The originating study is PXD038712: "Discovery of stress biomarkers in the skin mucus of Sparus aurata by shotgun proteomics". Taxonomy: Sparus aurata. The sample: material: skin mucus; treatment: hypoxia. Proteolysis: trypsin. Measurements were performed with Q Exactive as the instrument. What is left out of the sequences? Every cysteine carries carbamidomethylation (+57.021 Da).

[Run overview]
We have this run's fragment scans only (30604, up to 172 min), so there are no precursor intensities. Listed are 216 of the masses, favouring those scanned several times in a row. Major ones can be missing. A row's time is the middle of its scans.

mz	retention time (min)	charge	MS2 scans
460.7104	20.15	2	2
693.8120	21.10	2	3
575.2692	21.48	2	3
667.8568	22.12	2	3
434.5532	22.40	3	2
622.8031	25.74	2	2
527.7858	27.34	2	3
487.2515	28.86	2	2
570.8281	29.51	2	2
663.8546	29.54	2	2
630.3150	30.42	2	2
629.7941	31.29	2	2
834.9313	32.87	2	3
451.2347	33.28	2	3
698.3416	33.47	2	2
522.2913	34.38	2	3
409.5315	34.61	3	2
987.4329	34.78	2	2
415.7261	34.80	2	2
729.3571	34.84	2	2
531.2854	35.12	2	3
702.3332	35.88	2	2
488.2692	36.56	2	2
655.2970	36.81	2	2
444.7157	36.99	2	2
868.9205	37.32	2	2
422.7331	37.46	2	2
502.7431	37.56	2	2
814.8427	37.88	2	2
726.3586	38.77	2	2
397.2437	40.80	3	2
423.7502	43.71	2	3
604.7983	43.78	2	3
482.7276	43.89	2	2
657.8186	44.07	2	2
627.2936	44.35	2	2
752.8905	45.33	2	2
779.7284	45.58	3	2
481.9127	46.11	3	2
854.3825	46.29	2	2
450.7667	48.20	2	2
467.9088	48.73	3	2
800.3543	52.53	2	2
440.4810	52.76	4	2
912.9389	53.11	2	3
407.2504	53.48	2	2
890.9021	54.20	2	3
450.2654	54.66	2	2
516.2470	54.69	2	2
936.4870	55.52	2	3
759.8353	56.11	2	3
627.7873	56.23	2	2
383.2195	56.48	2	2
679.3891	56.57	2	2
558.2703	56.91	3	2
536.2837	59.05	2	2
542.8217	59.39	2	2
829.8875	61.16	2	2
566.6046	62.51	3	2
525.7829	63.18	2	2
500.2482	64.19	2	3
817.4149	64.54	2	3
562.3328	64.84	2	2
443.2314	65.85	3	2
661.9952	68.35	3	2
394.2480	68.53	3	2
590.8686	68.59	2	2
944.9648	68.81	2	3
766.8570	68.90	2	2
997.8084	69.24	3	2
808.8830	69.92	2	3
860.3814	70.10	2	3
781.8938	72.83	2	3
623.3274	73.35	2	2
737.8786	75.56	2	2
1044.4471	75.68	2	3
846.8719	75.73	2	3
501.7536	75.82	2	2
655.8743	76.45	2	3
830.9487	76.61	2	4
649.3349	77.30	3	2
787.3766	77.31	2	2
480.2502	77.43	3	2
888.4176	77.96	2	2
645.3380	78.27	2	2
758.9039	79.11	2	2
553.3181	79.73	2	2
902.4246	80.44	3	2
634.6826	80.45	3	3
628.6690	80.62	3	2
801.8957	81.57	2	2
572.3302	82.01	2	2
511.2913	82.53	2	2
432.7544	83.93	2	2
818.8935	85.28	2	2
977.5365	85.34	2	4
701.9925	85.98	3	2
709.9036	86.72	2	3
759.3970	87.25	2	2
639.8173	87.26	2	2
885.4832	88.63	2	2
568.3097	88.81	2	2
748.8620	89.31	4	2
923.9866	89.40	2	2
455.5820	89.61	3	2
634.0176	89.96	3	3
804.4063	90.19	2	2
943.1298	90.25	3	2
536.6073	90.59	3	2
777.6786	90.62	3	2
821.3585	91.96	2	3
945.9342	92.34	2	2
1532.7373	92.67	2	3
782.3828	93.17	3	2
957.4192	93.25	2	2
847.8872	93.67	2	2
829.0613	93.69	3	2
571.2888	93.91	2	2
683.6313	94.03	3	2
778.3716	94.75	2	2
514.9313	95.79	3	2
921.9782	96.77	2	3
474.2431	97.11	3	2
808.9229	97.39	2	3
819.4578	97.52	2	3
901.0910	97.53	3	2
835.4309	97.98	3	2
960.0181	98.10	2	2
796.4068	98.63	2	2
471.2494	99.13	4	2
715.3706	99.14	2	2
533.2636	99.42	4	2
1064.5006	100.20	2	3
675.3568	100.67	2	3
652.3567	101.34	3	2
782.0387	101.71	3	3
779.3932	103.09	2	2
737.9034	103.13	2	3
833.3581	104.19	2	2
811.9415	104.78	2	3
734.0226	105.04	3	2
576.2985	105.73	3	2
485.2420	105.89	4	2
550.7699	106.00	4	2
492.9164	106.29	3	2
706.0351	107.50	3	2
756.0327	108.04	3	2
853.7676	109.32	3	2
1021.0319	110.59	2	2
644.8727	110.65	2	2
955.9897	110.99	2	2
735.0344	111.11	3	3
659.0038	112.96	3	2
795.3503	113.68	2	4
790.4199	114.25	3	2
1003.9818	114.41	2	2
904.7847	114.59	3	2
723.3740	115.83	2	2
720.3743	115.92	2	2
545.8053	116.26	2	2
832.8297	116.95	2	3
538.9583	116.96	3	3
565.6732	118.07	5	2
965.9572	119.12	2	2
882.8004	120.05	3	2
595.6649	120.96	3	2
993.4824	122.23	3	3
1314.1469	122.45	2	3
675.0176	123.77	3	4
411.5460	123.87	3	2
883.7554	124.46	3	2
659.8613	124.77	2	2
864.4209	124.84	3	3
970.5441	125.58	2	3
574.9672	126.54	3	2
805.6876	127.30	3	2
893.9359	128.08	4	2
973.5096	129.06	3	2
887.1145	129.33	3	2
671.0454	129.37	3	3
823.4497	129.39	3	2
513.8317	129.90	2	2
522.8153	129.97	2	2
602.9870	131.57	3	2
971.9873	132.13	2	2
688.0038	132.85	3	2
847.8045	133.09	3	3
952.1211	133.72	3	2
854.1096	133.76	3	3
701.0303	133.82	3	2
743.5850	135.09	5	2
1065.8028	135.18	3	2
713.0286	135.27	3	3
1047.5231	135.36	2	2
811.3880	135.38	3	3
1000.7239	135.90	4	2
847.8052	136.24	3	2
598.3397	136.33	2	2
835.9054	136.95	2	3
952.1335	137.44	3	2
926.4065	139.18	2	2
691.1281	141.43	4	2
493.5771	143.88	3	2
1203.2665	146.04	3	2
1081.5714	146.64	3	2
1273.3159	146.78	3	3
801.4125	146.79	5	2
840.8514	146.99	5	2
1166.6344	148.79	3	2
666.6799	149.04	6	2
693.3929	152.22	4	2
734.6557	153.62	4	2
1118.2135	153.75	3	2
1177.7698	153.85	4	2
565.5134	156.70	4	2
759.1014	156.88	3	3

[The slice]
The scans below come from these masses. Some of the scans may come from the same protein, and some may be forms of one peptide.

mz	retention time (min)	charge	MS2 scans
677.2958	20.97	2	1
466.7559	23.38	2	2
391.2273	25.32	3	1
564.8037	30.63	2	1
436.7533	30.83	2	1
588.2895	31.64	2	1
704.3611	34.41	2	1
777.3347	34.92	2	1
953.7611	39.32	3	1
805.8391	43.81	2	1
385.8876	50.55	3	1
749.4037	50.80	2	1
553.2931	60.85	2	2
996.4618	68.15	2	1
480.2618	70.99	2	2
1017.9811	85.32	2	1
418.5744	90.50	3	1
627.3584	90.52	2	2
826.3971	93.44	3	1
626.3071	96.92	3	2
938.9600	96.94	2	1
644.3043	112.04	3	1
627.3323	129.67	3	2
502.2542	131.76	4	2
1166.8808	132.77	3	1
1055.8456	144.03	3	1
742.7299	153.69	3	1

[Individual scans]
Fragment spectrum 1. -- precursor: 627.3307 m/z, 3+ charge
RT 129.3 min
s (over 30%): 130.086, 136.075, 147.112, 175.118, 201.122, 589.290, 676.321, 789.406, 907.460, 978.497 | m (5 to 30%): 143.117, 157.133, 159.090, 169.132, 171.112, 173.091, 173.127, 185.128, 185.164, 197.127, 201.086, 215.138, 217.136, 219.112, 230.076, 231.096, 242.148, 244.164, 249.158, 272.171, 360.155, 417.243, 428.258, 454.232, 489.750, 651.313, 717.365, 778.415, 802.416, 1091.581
Best candidate: ERNPPLAEALLSGDLER
ID confidence: probable, 90%
From: DNA-damage inducible protein 2 (DDI2, A0A671WG76)
Fragment ions: y1 = 175.118; y3 = 417.243; y5 = 589.290; y6 = 676.321; y7 = 789.406; b7 = 778.415; b8 = 907.460; b8(2+) = 454.232; b9 = 978.497; b9(2+) = 489.750; b10 = 1091.581

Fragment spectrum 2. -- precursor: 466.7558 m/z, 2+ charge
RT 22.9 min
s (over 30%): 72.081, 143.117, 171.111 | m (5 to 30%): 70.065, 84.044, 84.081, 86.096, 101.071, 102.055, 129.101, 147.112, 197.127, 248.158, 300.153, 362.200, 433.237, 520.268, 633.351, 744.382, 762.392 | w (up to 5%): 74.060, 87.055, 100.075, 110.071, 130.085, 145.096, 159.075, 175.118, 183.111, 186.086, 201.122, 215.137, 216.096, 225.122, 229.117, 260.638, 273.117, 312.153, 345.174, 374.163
Best candidate: AVELSANTK
ID confidence: secure, 99%
From: Transketolase (TKTL2, A0A671UQV0)
Fragment ions: y1 = 147.112; y2 = 248.158; y3 = 362.200; y4 = 433.237; y5 = 520.268; y5(2+) = 260.638; y6 = 633.351; y7 = 762.392; b2 = 171.111; b3 = 300.153; y1-H2O = 129.101; y1-NH3 = 130.085; y3-NH3 = 345.174; y7-H2O = 744.382; a2 = 143.117; internal SA = 159.075; internal LS-H2O = 183.111; internal AN = 186.086; internal LS = 201.122; internal NT = 216.096; internal VE = 229.117; internal SAN = 273.117; internal SANT = 374.163; V immonium = 72.081; T immonium = 74.060; E-H2O immonium = 84.044; K-NH3 immonium = 84.081; L/I immonium = 86.096; N immonium = 87.055; E immonium = 102.055

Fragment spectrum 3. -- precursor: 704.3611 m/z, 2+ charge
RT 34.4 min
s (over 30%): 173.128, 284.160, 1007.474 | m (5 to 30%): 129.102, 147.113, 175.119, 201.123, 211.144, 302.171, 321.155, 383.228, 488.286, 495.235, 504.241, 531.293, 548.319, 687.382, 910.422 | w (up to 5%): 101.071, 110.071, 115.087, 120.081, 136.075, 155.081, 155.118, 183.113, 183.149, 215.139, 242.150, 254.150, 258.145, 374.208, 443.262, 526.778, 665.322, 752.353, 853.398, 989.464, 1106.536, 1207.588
Best candidate: SITVPGTSSSTSQR
ID confidence: probable, 90%
From: DNA-damage inducible protein 2 (DDI2, A0A671WG76)
Fragment ions: y1 = 175.119; y6 = 665.322; y7 = 752.353; y8 = 853.398; y9 = 910.422; y10 = 1007.474; y10(2+) = 504.241; y11 = 1106.536; y12 = 1207.588; b2 = 201.123; b3 = 302.171; y10-H2O = 989.464; y10-H2O(2+) = 495.235; b2-H2O = 183.113; b3-H2O = 284.160; b4-H2O = 383.228; a2 = 173.128; internal PG = 155.081; internal IT = 215.139; internal VPG = 254.150; Q immonium = 101.071

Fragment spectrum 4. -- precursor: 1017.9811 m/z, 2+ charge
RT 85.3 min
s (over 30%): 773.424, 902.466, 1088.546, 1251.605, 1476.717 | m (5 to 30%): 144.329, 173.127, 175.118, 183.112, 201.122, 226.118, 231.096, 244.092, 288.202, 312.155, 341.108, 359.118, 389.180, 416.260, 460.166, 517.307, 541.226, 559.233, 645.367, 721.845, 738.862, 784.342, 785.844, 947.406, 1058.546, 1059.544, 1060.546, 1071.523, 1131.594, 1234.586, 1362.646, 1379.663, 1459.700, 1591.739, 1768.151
Best candidate: VTENDPQYWEQQTQIR
ID confidence: secure, 99%
From: H-2 class I histocompatibility antigen, Q9 alpha chain-like (LOC115579423, A0A671XE86)
Fragment ions: y1 = 175.118; y2 = 288.202; y3 = 416.260; y4 = 517.307; y5 = 645.367; y6 = 773.424; y7 = 902.466; y8 = 1088.546; y9 = 1251.605; y10 = 1379.663; y11 = 1476.717; y11(2+) = 738.862; y12 = 1591.739; b2 = 201.122; b5 = 559.233; b7 = 784.342; b8 = 947.406; y8-NH3 = 1071.523; y9-NH3 = 1234.586; y10-NH3 = 1362.646; y11-NH3 = 1459.700; b2-H2O = 183.112; b3-H2O = 312.155; b5-H2O = 541.226; a2 = 173.127; internal PQ = 226.118; internal TE = 231.096; internal EN = 244.092; internal END-H2O = 341.108; internal END = 359.118; internal PQY = 389.180; internal TEND = 460.166

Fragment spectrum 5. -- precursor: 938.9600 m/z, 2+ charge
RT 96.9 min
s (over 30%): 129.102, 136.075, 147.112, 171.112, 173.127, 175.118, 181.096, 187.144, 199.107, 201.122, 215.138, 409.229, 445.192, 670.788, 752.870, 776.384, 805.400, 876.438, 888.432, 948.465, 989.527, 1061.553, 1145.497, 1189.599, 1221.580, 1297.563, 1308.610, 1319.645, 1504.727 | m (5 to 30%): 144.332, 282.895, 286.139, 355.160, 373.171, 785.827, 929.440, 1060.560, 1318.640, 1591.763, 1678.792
Best candidate: TPSSPVSCLATGFYPHR
ID confidence: probable, 90%
From: H-2 class I histocompatibility antigen, Q9 alpha chain-like (LOC115579423, A0A671XE86)
Fragment ions: y1 = 175.118; y3 = 409.229; y6 = 776.384; y8 = 948.465; y9 = 1061.553; y10 = 1221.580; y11 = 1308.610; y13 = 1504.727; y13(2+) = 752.870; y14 = 1591.763; y15 = 1678.792; y16(2+) = 888.432; b2 = 199.107; b3 = 286.139; b4 = 373.171; b9 = 929.440; b2-H2O = 181.096; b4-H2O = 355.160; a2 = 171.112; Y immonium = 136.075

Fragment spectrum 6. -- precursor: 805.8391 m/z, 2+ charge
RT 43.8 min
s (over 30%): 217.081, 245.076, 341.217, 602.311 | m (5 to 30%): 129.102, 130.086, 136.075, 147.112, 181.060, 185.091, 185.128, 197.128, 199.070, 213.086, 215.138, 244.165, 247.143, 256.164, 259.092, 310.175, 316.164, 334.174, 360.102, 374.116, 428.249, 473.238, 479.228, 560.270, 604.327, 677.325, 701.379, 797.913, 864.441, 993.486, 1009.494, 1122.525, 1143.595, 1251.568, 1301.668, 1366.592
Best candidate: DEDEEEYVSSSPPK
ID confidence: secure, 99%
From: Death-associated protein (DAP, A0A671VVP4)
Fragment ions: y1 = 147.112; y2 = 244.165; y3 = 341.217; y4 = 428.249; y6 = 602.311; y7 = 701.379; y8 = 864.441; y9 = 993.486; y10 = 1122.525; y11 = 1251.568; y12 = 1366.592; b2 = 245.076; b3 = 360.102; y1-H2O = 129.102; y1-NH3 = 130.086; a2 = 217.081; internal SP = 185.091; internal EE = 259.092; internal EDE = 374.116; Y immonium = 136.075

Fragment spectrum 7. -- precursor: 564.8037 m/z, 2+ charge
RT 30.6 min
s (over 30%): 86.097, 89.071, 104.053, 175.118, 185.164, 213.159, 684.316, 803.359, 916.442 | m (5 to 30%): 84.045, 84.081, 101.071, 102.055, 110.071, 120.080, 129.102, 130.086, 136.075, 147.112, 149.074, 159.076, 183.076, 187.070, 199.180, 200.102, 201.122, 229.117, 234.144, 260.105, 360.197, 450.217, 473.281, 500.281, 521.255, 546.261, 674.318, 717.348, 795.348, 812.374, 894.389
Best candidate: VLLEQQQDR
ID confidence: secure, 99%
From: DNA-damage inducible protein 2 (DDI2, A0A671WG76)
Fragment ions: y1 = 175.118; y4 = 546.261; y5 = 674.318; y6 = 803.359; y7 = 916.442; b2 = 213.159; a2 = 185.164; E-H2O immonium = 84.045; L/I immonium = 86.097; Q immonium = 101.071; E immonium = 102.055
Likely co-fragmented peptide: DAMQYASESK, 2+, precursor 565.24. Ions: y1 = 147.112; b2 = 187.070; y2 = 234.144; y4 = 450.217; y5 = 521.255; y6 = 684.316; y7 = 812.374

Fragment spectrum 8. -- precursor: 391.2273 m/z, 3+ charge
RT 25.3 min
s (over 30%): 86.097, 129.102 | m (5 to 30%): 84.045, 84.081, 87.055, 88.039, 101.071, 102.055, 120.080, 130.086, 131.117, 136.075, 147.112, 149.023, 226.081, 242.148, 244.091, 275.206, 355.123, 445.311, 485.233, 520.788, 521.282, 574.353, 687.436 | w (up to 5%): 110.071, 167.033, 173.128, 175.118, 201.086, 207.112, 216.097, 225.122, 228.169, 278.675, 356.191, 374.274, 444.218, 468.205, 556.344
Best candidate: IQDLQEKLGK
ID confidence: probable, 90%
From: Citron rho-interacting serine/threonine kinase (CIT, A0A671UT82)
Fragment ions: y1 = 147.112; y4 = 445.311; y5 = 574.353; b2 = 242.148; y1-H2O = 129.102; y1-NH3 = 130.086; y5-H2O = 556.344; y5-H2O(2+) = 278.675; y9-H2O(2+) = 520.788; y9-NH3(2+) = 521.282; b2-NH3 = 225.122; internal QD-CO = 216.097; internal QD = 244.091; internal QDLQ = 485.233; E-H2O immonium = 84.045; K-NH3 immonium = 84.081; L/I immonium = 86.097; D immonium = 88.039; Q immonium = 101.071; E immonium = 102.055

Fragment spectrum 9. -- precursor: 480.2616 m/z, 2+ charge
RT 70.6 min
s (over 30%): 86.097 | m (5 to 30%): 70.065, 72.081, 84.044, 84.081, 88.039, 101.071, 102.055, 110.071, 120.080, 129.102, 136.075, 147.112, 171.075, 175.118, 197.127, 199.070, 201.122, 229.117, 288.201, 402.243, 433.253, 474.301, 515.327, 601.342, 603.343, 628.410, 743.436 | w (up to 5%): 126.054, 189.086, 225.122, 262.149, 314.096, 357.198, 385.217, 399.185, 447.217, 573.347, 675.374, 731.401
Best candidate: ESDLLNLR
ID confidence: secure, 99%
From: Transketolase (TKTL2, A0A671UQV0)
Fragment ions: y1 = 175.118; y2 = 288.201; y3 = 402.243; y4 = 515.327; y5 = 628.410; y6 = 743.436; y3-NH3 = 385.217; b2-H2O = 199.070; b3-H2O = 314.096; a1 = 102.055; a2 = 189.086; internal DL-CO = 201.122; internal DL = 229.117; E-H2O immonium = 84.044; L/I immonium = 86.097; D immonium = 88.039

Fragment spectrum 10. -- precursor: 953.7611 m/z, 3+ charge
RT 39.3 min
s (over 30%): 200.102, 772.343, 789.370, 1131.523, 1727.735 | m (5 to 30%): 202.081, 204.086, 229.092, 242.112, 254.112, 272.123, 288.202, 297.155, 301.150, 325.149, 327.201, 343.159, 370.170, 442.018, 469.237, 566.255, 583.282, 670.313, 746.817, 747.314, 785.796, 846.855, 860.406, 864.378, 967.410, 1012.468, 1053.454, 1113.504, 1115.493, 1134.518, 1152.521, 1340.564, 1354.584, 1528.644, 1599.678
Best candidate: unknown

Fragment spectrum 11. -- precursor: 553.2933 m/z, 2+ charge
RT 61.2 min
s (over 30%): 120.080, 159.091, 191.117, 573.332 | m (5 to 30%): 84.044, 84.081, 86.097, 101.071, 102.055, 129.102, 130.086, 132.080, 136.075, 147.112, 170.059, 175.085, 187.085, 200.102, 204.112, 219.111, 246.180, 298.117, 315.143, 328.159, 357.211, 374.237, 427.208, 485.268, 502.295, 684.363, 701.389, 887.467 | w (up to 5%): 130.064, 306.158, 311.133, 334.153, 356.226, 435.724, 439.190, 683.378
Best candidate: AFWQAQQVK
ID confidence: secure, 99%
From: Transketolase (TKTL2, A0A671UQV0)
Fragment ions: y1 = 147.112; y2 = 246.180; y3 = 374.237; y4 = 502.295; y5 = 573.332; y6 = 701.389; y7 = 887.467; b2 = 219.111; y1-H2O = 129.102; y1-NH3 = 130.086; y3-H2O = 356.226; y3-NH3 = 357.211; y4-NH3 = 485.268; y6-NH3 = 684.363; y7-NH3(2+) = 435.724; a2 = 191.117; internal QA = 200.102; internal FW-CO = 306.158; internal WQ = 315.143; internal QAQ = 328.159; internal FW = 334.153; Q-NH3 immonium = 84.044; K-NH3 immonium = 84.081; Q immonium = 101.071; F immonium = 120.080; W immonium = 159.091

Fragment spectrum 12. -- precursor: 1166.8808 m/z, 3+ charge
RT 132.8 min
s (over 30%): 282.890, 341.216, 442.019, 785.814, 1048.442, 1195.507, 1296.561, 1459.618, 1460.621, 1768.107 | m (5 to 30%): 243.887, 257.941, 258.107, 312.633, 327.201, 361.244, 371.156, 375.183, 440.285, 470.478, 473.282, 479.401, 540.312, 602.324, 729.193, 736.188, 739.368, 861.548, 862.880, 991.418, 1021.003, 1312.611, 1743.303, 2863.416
Best candidate: IVQVVAGGMHTVCLSDTGNVYTFGCNDEGALGR selected as M+1
ID confidence: probable, 85%
From: Regulator of chromosome condensation 1 (RCC1, A0A671W5U6)
Fragment ions: y5 = 473.282; y6 = 602.324; y9 = 991.418; y10 = 1048.442; y11 = 1195.507; y12 = 1296.561; y13 = 1459.618; b3 = 341.216; b4 = 440.285; internal EGA = 258.107; internal VQV = 327.201; y13 13C = 1460.621

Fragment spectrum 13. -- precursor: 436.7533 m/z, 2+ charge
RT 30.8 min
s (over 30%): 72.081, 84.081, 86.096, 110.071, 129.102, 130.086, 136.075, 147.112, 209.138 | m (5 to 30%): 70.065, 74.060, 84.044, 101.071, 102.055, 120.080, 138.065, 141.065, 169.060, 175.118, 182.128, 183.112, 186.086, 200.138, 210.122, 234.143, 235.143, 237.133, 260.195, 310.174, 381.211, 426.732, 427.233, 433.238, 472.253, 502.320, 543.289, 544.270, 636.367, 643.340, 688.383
Best candidate: HVVFGSVK
ID confidence: probable, 90%
From: Peptidyl-prolyl cis-trans isomerase (PPIF, A0A671XFE4)
Fragment ions: y1 = 147.112; y6 = 636.367; b2 = 237.133; y1-H2O = 129.102; y1-NH3 = 130.086; y6-NH3(2+) = 310.174; a2 = 209.138; V immonium = 72.081; K-NH3 immonium = 84.081; H immonium = 110.071; F immonium = 120.080

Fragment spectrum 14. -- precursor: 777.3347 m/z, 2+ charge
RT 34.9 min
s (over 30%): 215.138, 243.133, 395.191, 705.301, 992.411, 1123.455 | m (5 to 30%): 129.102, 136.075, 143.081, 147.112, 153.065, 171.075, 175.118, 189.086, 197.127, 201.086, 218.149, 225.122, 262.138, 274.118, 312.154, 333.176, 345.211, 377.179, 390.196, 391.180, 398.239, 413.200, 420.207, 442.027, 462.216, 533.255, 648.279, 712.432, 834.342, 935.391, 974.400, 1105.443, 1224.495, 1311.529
Best candidate: ELSTMGTEGDAAEDK
ID confidence: secure, 99%
From: Caveolae associated protein 1b (CAVIN1, A0A671V3P7)
Fragment ions: y1 = 147.112; y2 = 262.138; y3 = 391.180; y4 = 462.216; y5 = 533.255; y6 = 648.279; y7 = 705.301; y8 = 834.342; y9 = 935.391; y10 = 992.411; y11 = 1123.455; y12 = 1224.495; y13 = 1311.529; b2 = 243.133; y1-H2O = 129.102; y10-H2O = 974.400; y11-H2O = 1105.443; b2-H2O = 225.122; b3-H2O = 312.154; b4-H2O = 413.200; a2 = 215.138; internal AA = 143.081; internal ST-H2O = 171.075; internal ST = 189.086; internal AE = 201.086

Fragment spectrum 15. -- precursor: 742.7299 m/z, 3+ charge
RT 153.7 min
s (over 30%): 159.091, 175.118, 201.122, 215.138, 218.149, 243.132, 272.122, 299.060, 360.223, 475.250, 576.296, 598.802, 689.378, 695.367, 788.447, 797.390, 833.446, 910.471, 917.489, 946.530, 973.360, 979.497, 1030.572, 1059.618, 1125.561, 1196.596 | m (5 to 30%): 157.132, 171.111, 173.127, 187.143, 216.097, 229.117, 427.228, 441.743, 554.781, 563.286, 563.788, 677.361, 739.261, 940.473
Best candidate: AAELFHQLSQALEVLTDAAAK
ID confidence: secure, 99%
From: DnaJ homolog subfamily C member 17 (DNAJC17, A0A671XEH5)
Fragment ions: y2 = 218.149; y4 = 360.223; y5 = 475.250; y6 = 576.296; y7 = 689.378; y8 = 788.447; y9 = 917.489; y10 = 1030.572; y19(3+) = 695.367; b3 = 272.122; b7 = 797.390; b8 = 910.471; b10 = 1125.561; b10(2+) = 563.286; b11 = 1196.596; b11(2+) = 598.802; y2-NH3 = 201.122; b9-H2O = 979.497; internal LT-CO = 187.143; internal LT = 215.138; internal SQ = 216.097; internal EV = 229.117; internal EL = 243.132; b10(2+) 13C = 563.788

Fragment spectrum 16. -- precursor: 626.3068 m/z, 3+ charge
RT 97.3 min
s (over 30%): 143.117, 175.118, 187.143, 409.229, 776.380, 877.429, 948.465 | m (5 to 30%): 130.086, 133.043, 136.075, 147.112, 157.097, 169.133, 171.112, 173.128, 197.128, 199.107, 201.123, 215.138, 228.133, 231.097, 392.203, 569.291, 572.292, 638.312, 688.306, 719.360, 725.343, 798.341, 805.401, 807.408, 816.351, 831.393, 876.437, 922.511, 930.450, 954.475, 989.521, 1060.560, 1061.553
The same neutral mass as scan 5, at another charge and at about the same time. Recurring here: that scan's b2, y1, y3, y6, y8 and y9.
Best candidate: TPSSPVSCLATGFYPHR
ID confidence: secure, 99%
From: H-2 class I histocompatibility antigen, Q9 alpha chain-like (LOC115579423, A0A671XE86)
Fragment ions: y1 = 175.118; y3 = 409.229; y4 = 572.292; y5 = 719.360; y6 = 776.380; y7 = 877.429; y8 = 948.465; y9 = 1061.553; b2 = 199.107; b6 = 569.291; b8 = 816.351; y3-NH3 = 392.203; y8-H2O = 930.450; y15-NH3(2+) = 831.393; b7-H2O = 638.312; b8-H2O = 798.341; a2 = 171.112; internal PV-CO = 169.133; internal PV = 197.128; C(cam) immonium = 133.043; Y immonium = 136.075

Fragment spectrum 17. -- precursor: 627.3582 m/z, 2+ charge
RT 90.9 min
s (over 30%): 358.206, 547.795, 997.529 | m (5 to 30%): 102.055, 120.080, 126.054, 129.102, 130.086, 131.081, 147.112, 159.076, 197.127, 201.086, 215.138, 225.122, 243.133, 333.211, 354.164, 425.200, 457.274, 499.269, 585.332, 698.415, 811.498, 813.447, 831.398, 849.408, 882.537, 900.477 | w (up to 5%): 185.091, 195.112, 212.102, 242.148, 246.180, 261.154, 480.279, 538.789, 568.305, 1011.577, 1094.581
Best candidate: ELEALIQVPNK
ID confidence: secure, 99%
From: Transketolase (TKTL2, A0A671UQV0)
Fragment ions: y1 = 147.112; y2 = 261.154; y3 = 358.206; y4 = 457.274; y5 = 585.332; y6 = 698.415; y7 = 811.498; y8 = 882.537; y9 = 1011.577; b2 = 243.133; y1-H2O = 129.102; y1-NH3 = 130.086; y5-NH3 = 568.305; b2-H2O = 225.122; b3-H2O = 354.164; b4-H2O = 425.200; a1 = 102.055; a2 = 215.138; internal VP = 197.127; internal EA = 201.086; internal PN = 212.102; internal IQ = 242.148
Likely co-fragmented peptide: SAPPSSVFFSVK, 2+, precursor 626.83. Ions: b2 = 159.076; y2 = 246.180; y3 = 333.211; y4 = 480.279; y7 = 813.447; y8 = 900.477; y9 = 997.529; y10 = 1094.581

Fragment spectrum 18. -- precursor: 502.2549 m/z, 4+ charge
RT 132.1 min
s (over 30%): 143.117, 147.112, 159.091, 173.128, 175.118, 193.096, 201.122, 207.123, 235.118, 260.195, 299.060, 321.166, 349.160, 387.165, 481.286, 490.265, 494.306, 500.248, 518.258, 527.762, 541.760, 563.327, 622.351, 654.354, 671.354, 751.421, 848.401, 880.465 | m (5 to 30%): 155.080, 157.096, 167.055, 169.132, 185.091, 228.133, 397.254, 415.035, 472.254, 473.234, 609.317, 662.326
Best candidate: unidentified

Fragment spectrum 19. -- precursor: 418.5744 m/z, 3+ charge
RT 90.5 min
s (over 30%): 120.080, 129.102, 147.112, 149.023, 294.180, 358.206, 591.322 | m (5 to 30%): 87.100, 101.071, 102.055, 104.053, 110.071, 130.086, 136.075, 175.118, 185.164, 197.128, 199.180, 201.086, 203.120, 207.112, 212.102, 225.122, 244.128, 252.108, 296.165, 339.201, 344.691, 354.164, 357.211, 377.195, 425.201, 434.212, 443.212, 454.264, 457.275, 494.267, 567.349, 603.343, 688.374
Same neutral mass as scan 17, in a different charge state and at about the same time. Shared peaks include scan 17's y1, y3 and y4.
Best candidate: ELEALIQVPNK
ID confidence: probable, 90%
From: Transketolase (TKTL2, A0A671UQV0)
Fragment ions: y1 = 147.112; y3 = 358.206; y4 = 457.275; b4 = 443.212; y1-H2O = 129.102; y1-NH3 = 130.086; y2-NH3 = 244.128; b2-H2O = 225.122; b3-H2O = 354.164; b4-H2O = 425.201; a1 = 102.055; Q immonium = 101.071

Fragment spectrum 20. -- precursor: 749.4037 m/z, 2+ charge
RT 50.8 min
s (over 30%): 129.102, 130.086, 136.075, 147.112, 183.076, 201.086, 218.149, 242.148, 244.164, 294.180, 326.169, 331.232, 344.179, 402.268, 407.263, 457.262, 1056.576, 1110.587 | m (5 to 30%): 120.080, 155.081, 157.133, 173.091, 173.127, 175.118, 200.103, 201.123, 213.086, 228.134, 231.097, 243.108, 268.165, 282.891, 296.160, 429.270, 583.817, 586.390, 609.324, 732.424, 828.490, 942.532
Best candidate: EALQNNNQALAIAK
ID confidence: secure, 99%
From: T-cell-specific guanine nucleotide triphosphate-binding protein 1-like (LOC115584877, A0A671U6G0)
Fragment ions: y1 = 147.112; y2 = 218.149; y3 = 331.232; y4 = 402.268; y6 = 586.390; y8 = 828.490; y9 = 942.532; y10 = 1056.576; b2 = 201.086; y1-H2O = 129.102; y1-NH3 = 130.086; y2-NH3 = 201.123; b2-H2O = 183.076; b3-H2O = 296.160; a2 = 173.091

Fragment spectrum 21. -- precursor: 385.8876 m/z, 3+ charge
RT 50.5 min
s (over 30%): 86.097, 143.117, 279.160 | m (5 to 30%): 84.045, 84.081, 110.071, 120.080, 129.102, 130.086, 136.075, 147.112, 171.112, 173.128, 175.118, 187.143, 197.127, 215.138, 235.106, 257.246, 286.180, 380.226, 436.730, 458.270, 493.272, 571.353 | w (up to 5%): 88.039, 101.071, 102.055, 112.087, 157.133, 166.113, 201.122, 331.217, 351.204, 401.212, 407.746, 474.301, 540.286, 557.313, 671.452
Best candidate: GLLTVDPERR
ID confidence: secure, 99%
From: Ribosomal protein S6 kinase (RPS6KA4, A0A671U4D1)
Fragment ions: y1 = 175.118; y2 = 331.217; y2(2+) = 166.113; y4 = 557.313; y4(2+) = 279.160; y7(2+) = 436.730; y8(2+) = 493.272; b2 = 171.112; y4-NH3 = 540.286; a2 = 143.117; internal TV-CO = 173.128; internal LT-CO = 187.143; internal LT-H2O = 197.127; internal TV = 201.122; internal LT = 215.138; E-H2O immonium = 84.045; L/I immonium = 86.097; D immonium = 88.039; E immonium = 102.055; R-NH3 immonium = 112.087

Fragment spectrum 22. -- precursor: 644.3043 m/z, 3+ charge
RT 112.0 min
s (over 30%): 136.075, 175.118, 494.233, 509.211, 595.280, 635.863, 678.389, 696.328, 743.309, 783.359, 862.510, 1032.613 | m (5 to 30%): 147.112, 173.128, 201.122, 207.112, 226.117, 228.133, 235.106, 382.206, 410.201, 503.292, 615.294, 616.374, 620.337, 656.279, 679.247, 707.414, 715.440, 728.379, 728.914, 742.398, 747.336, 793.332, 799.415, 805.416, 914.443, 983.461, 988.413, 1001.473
Best candidate: KLEDEIADSFSTTGFDR
ID confidence: secure, 99%
From: BCL2 like 13 (bcl2l13, A0A671UDI9)
Fragment ions: y1 = 175.118; y4 = 494.233; y5 = 595.280; y6 = 696.328; y7 = 783.359; b5 = 615.294; b6 = 728.379; b7 = 799.415; b8 = 914.443; b9 = 1001.473; b9-H2O = 983.461

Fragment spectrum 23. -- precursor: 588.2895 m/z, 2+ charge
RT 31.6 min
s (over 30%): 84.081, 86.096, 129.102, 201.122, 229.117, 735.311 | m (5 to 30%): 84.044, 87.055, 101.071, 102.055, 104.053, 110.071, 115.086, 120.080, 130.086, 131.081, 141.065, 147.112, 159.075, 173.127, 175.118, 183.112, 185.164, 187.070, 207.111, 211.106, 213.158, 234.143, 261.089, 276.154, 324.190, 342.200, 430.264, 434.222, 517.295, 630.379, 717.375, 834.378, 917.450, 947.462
Best candidate: EVLVGEDSAEK
ID confidence: probable, 90%
From: Exonuclease 3'-5' domain containing 3 (exd3, A0A671WCT5)
Fragment ions: y1 = 147.112; y2 = 276.154; y4 = 434.222; y7 = 735.311; y8 = 834.378; y9 = 947.462; b2 = 229.117; b3 = 342.200; y1-H2O = 129.102; y1-NH3 = 130.086; b2-H2O = 211.106; b3-H2O = 324.190; a1 = 102.055; a2 = 201.122; internal SA-CO = 131.081; internal SA-H2O = 141.065; internal SA = 159.075; internal VL-CO = 185.164; internal GE = 187.070; internal VL = 213.158; E-H2O immonium = 84.044; K-NH3 immonium = 84.081; L/I immonium = 86.096

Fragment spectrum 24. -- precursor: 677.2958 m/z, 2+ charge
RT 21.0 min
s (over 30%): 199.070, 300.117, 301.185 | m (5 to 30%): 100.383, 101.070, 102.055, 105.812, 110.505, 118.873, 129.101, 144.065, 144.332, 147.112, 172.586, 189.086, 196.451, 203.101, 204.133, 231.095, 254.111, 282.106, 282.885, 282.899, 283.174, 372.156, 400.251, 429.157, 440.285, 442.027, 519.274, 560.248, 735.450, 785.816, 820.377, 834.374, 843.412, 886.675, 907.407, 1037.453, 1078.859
Best candidate: DTTESGSEM(ox)VPGK
ID confidence: secure, 99%
From: Regulator of chromosome condensation 1 (RCC1, A0A671W5U6)
Fragment ions: y1 = 147.112; y2 = 204.133; y3 = 301.185; y4 = 400.251; y8 = 820.377; y9 = 907.407; y1-H2O = 129.101; y3-H2O = 283.174; y9-CH4SO = 843.412; y11-H2O(2+) = 560.248; b2-H2O = 199.070; b3-H2O = 300.117; b4-H2O = 429.157; a2 = 189.086; internal TT = 203.101; internal TE = 231.095; E immonium = 102.055

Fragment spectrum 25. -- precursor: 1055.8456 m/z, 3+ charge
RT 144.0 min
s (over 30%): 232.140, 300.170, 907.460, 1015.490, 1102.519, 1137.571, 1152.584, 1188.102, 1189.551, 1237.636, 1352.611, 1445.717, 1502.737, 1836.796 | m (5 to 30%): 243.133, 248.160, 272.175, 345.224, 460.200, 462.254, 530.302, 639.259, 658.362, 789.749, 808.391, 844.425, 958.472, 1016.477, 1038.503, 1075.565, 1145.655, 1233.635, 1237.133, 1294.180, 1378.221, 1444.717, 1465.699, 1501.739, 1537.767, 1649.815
Best candidate: IASGNDHLVMVTLEGYLYSSGNGEQGQLGR
ID confidence: secure, 99%
From: Regulator of chromosome condensation 1 (RCC1, A0A671W5U6)
Fragment ions: y2 = 232.140; y3 = 345.224; y5 = 530.302; y6 = 658.362; y8 = 844.425; y9 = 958.472; y10 = 1015.490; y11 = 1102.519; y12 = 1189.551; y13 = 1352.611; y14 = 1465.699; b8 = 808.391; b9 = 907.460; b10 = 1038.503; b11 = 1137.571; b15 = 1537.767; internal LE = 243.133

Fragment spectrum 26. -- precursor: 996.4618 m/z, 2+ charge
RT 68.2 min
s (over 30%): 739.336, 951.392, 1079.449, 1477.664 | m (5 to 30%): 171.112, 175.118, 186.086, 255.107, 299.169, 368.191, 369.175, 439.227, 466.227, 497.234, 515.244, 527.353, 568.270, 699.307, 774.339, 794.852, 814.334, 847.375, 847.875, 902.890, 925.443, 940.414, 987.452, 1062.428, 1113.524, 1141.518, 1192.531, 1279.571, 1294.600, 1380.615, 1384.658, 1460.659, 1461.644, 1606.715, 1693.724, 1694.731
Best candidate: LGQSEPTSLQHDMETYR
ID confidence: secure, 99%
From: Transketolase (TKTL2, A0A671UQV0)
Fragment ions: y1 = 175.118; y3 = 439.227; y4 = 568.270; y5 = 699.307; y6 = 814.334; y7 = 951.392; y8 = 1079.449; y9 = 1192.531; y10 = 1279.571; y11 = 1380.615; y12 = 1477.664; y12(2+) = 739.336; y13 = 1606.715; y14 = 1693.724; y14(2+) = 847.375; b2 = 171.112; b3 = 299.169; b5 = 515.244; y8-NH3 = 1062.428; y13-H2O(2+) = 794.852; y15-NH3(2+) = 902.890; b4-H2O = 368.191; b4-NH3 = 369.175; b5-H2O = 497.234; parent-H2O(2+) = 987.452; internal GQ = 186.086; y14(2+) 13C = 847.875; y14 13C = 1694.731

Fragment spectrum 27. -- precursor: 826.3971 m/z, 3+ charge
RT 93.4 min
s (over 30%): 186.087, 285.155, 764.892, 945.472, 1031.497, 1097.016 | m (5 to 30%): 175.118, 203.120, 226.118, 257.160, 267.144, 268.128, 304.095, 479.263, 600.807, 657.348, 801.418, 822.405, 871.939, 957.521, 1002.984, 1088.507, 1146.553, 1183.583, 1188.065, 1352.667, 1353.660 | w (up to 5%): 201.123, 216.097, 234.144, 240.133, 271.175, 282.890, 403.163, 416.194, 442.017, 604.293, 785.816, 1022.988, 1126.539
Best candidate: NAVMGDFVDSQIGADRPGSASVQR
ID confidence: secure, 99%
From: Ribosomal protein S6 kinase (RPS6KA4, A0A671U4D1)
Fragment ions: y1 = 175.118; y8 = 801.418; y9 = 957.521; y9(2+) = 479.263; y12(2+) = 600.807; y13(2+) = 657.348; y15(2+) = 764.892; y16(2+) = 822.405; y17(2+) = 871.939; y18(2+) = 945.472; y19(2+) = 1002.984; y20(2+) = 1031.497; y21(2+) = 1097.016; y22(2+) = 1146.553; b2 = 186.087; b3 = 285.155; b4 = 416.194; y12-NH3 = 1183.583; y20-NH3(2+) = 1022.988; y21-NH3(2+) = 1088.507; b3-H2O = 267.144; b3-NH3 = 268.128; a3 = 257.160; internal SQ = 216.097; internal MGD = 304.095; internal VMGD = 403.163

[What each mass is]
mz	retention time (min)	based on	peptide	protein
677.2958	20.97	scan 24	DTTESGSEM(ox)VPGK	RCC1
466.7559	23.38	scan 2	AVELSANTK	TKTL2
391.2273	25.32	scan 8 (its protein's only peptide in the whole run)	IQDLQEKLGK	CIT (rests on one peptide)
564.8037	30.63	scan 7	VLLEQQQDR	DDI2
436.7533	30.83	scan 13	HVVFGSVK	PPIF
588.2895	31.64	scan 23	EVLVGEDSAEK	exd3
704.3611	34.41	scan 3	SITVPGTSSSTSQR	DDI2
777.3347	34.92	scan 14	ELSTMGTEGDAAEDK	CAVIN1
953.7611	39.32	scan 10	unlabelled	-
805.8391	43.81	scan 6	DEDEEEYVSSSPPK	DAP
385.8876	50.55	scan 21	GLLTVDPERR	RPS6KA4
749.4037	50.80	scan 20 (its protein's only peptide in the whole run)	EALQNNNQALAIAK	T-cell-specific guanine nucleotide triphosphate-binding protein 1-like (A0A671U6G0) (rests on one peptide)
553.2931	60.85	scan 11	AFWQAQQVK	TKTL2
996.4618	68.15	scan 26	LGQSEPTSLQHDMETYR	TKTL2
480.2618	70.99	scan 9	ESDLLNLR	TKTL2
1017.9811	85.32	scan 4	VTENDPQYWEQQTQIR	H-2 class I histocompatibility antigen, Q9 alpha chain-like (A0A671XE86)
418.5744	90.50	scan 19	ELEALIQVPNK	TKTL2
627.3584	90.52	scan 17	ELEALIQVPNK	TKTL2
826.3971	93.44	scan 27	NAVMGDFVDSQIGADRPGSASVQR	RPS6KA4
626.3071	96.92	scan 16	TPSSPVSCLATGFYPHR	H-2 class I histocompatibility antigen, Q9 alpha chain-like (A0A671XE86)
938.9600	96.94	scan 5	TPSSPVSCLATGFYPHR	H-2 class I histocompatibility antigen, Q9 alpha chain-like (A0A671XE86)
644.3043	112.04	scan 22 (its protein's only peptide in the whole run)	KLEDEIADSFSTTGFDR	bcl2l13 (rests on one peptide)
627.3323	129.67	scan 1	ERNPPLAEALLSGDLER	DDI2
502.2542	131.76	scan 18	unlabelled	-
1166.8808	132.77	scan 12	IVQVVAGGMHTVCLSDTGNVYTFGCNDEGALGR selected as M+1	RCC1
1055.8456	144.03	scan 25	IASGNDHLVMVTLEGYLYSSGNGEQGQLGR	RCC1
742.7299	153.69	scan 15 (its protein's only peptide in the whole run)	AAELFHQLSQALEVLTDAAAK	DNAJC17 (rests on one peptide)

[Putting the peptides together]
- Scans 1, 3 and 7: 3 peptides of DNA-damage inducible protein 2 (DDI2, A0A671WG76). These scans cover residues 98-111, 187-203 and 207-215 of its 923 residues.
- Scans 2, 9, 11, 17, 19 and 26: 5 peptides of Transketolase (TKTL2, A0A671UQV0). These scans cover residues 94-101, 187-203, 227-235, 276-286 and 461-469 of its 626 residues.
- Scans 4, 5 and 16: 2 peptides of H-2 class I histocompatibility antigen, Q9 alpha chain-like (LOC115579423, A0A671XE86). These scans cover residues 71-86 and 212-228 of its 374 residues.
- Scans 12, 24 and 25: 3 peptides of Regulator of chromosome condensation 1 (RCC1, A0A671W5U6). These scans cover residues 71-116 and 179-208 of its 424 residues.
- Scans 21 and 27: 2 peptides of Ribosomal protein S6 kinase (RPS6KA4, A0A671U4D1). These scans cover residues 388-411 and 667-676 of its 791 residues.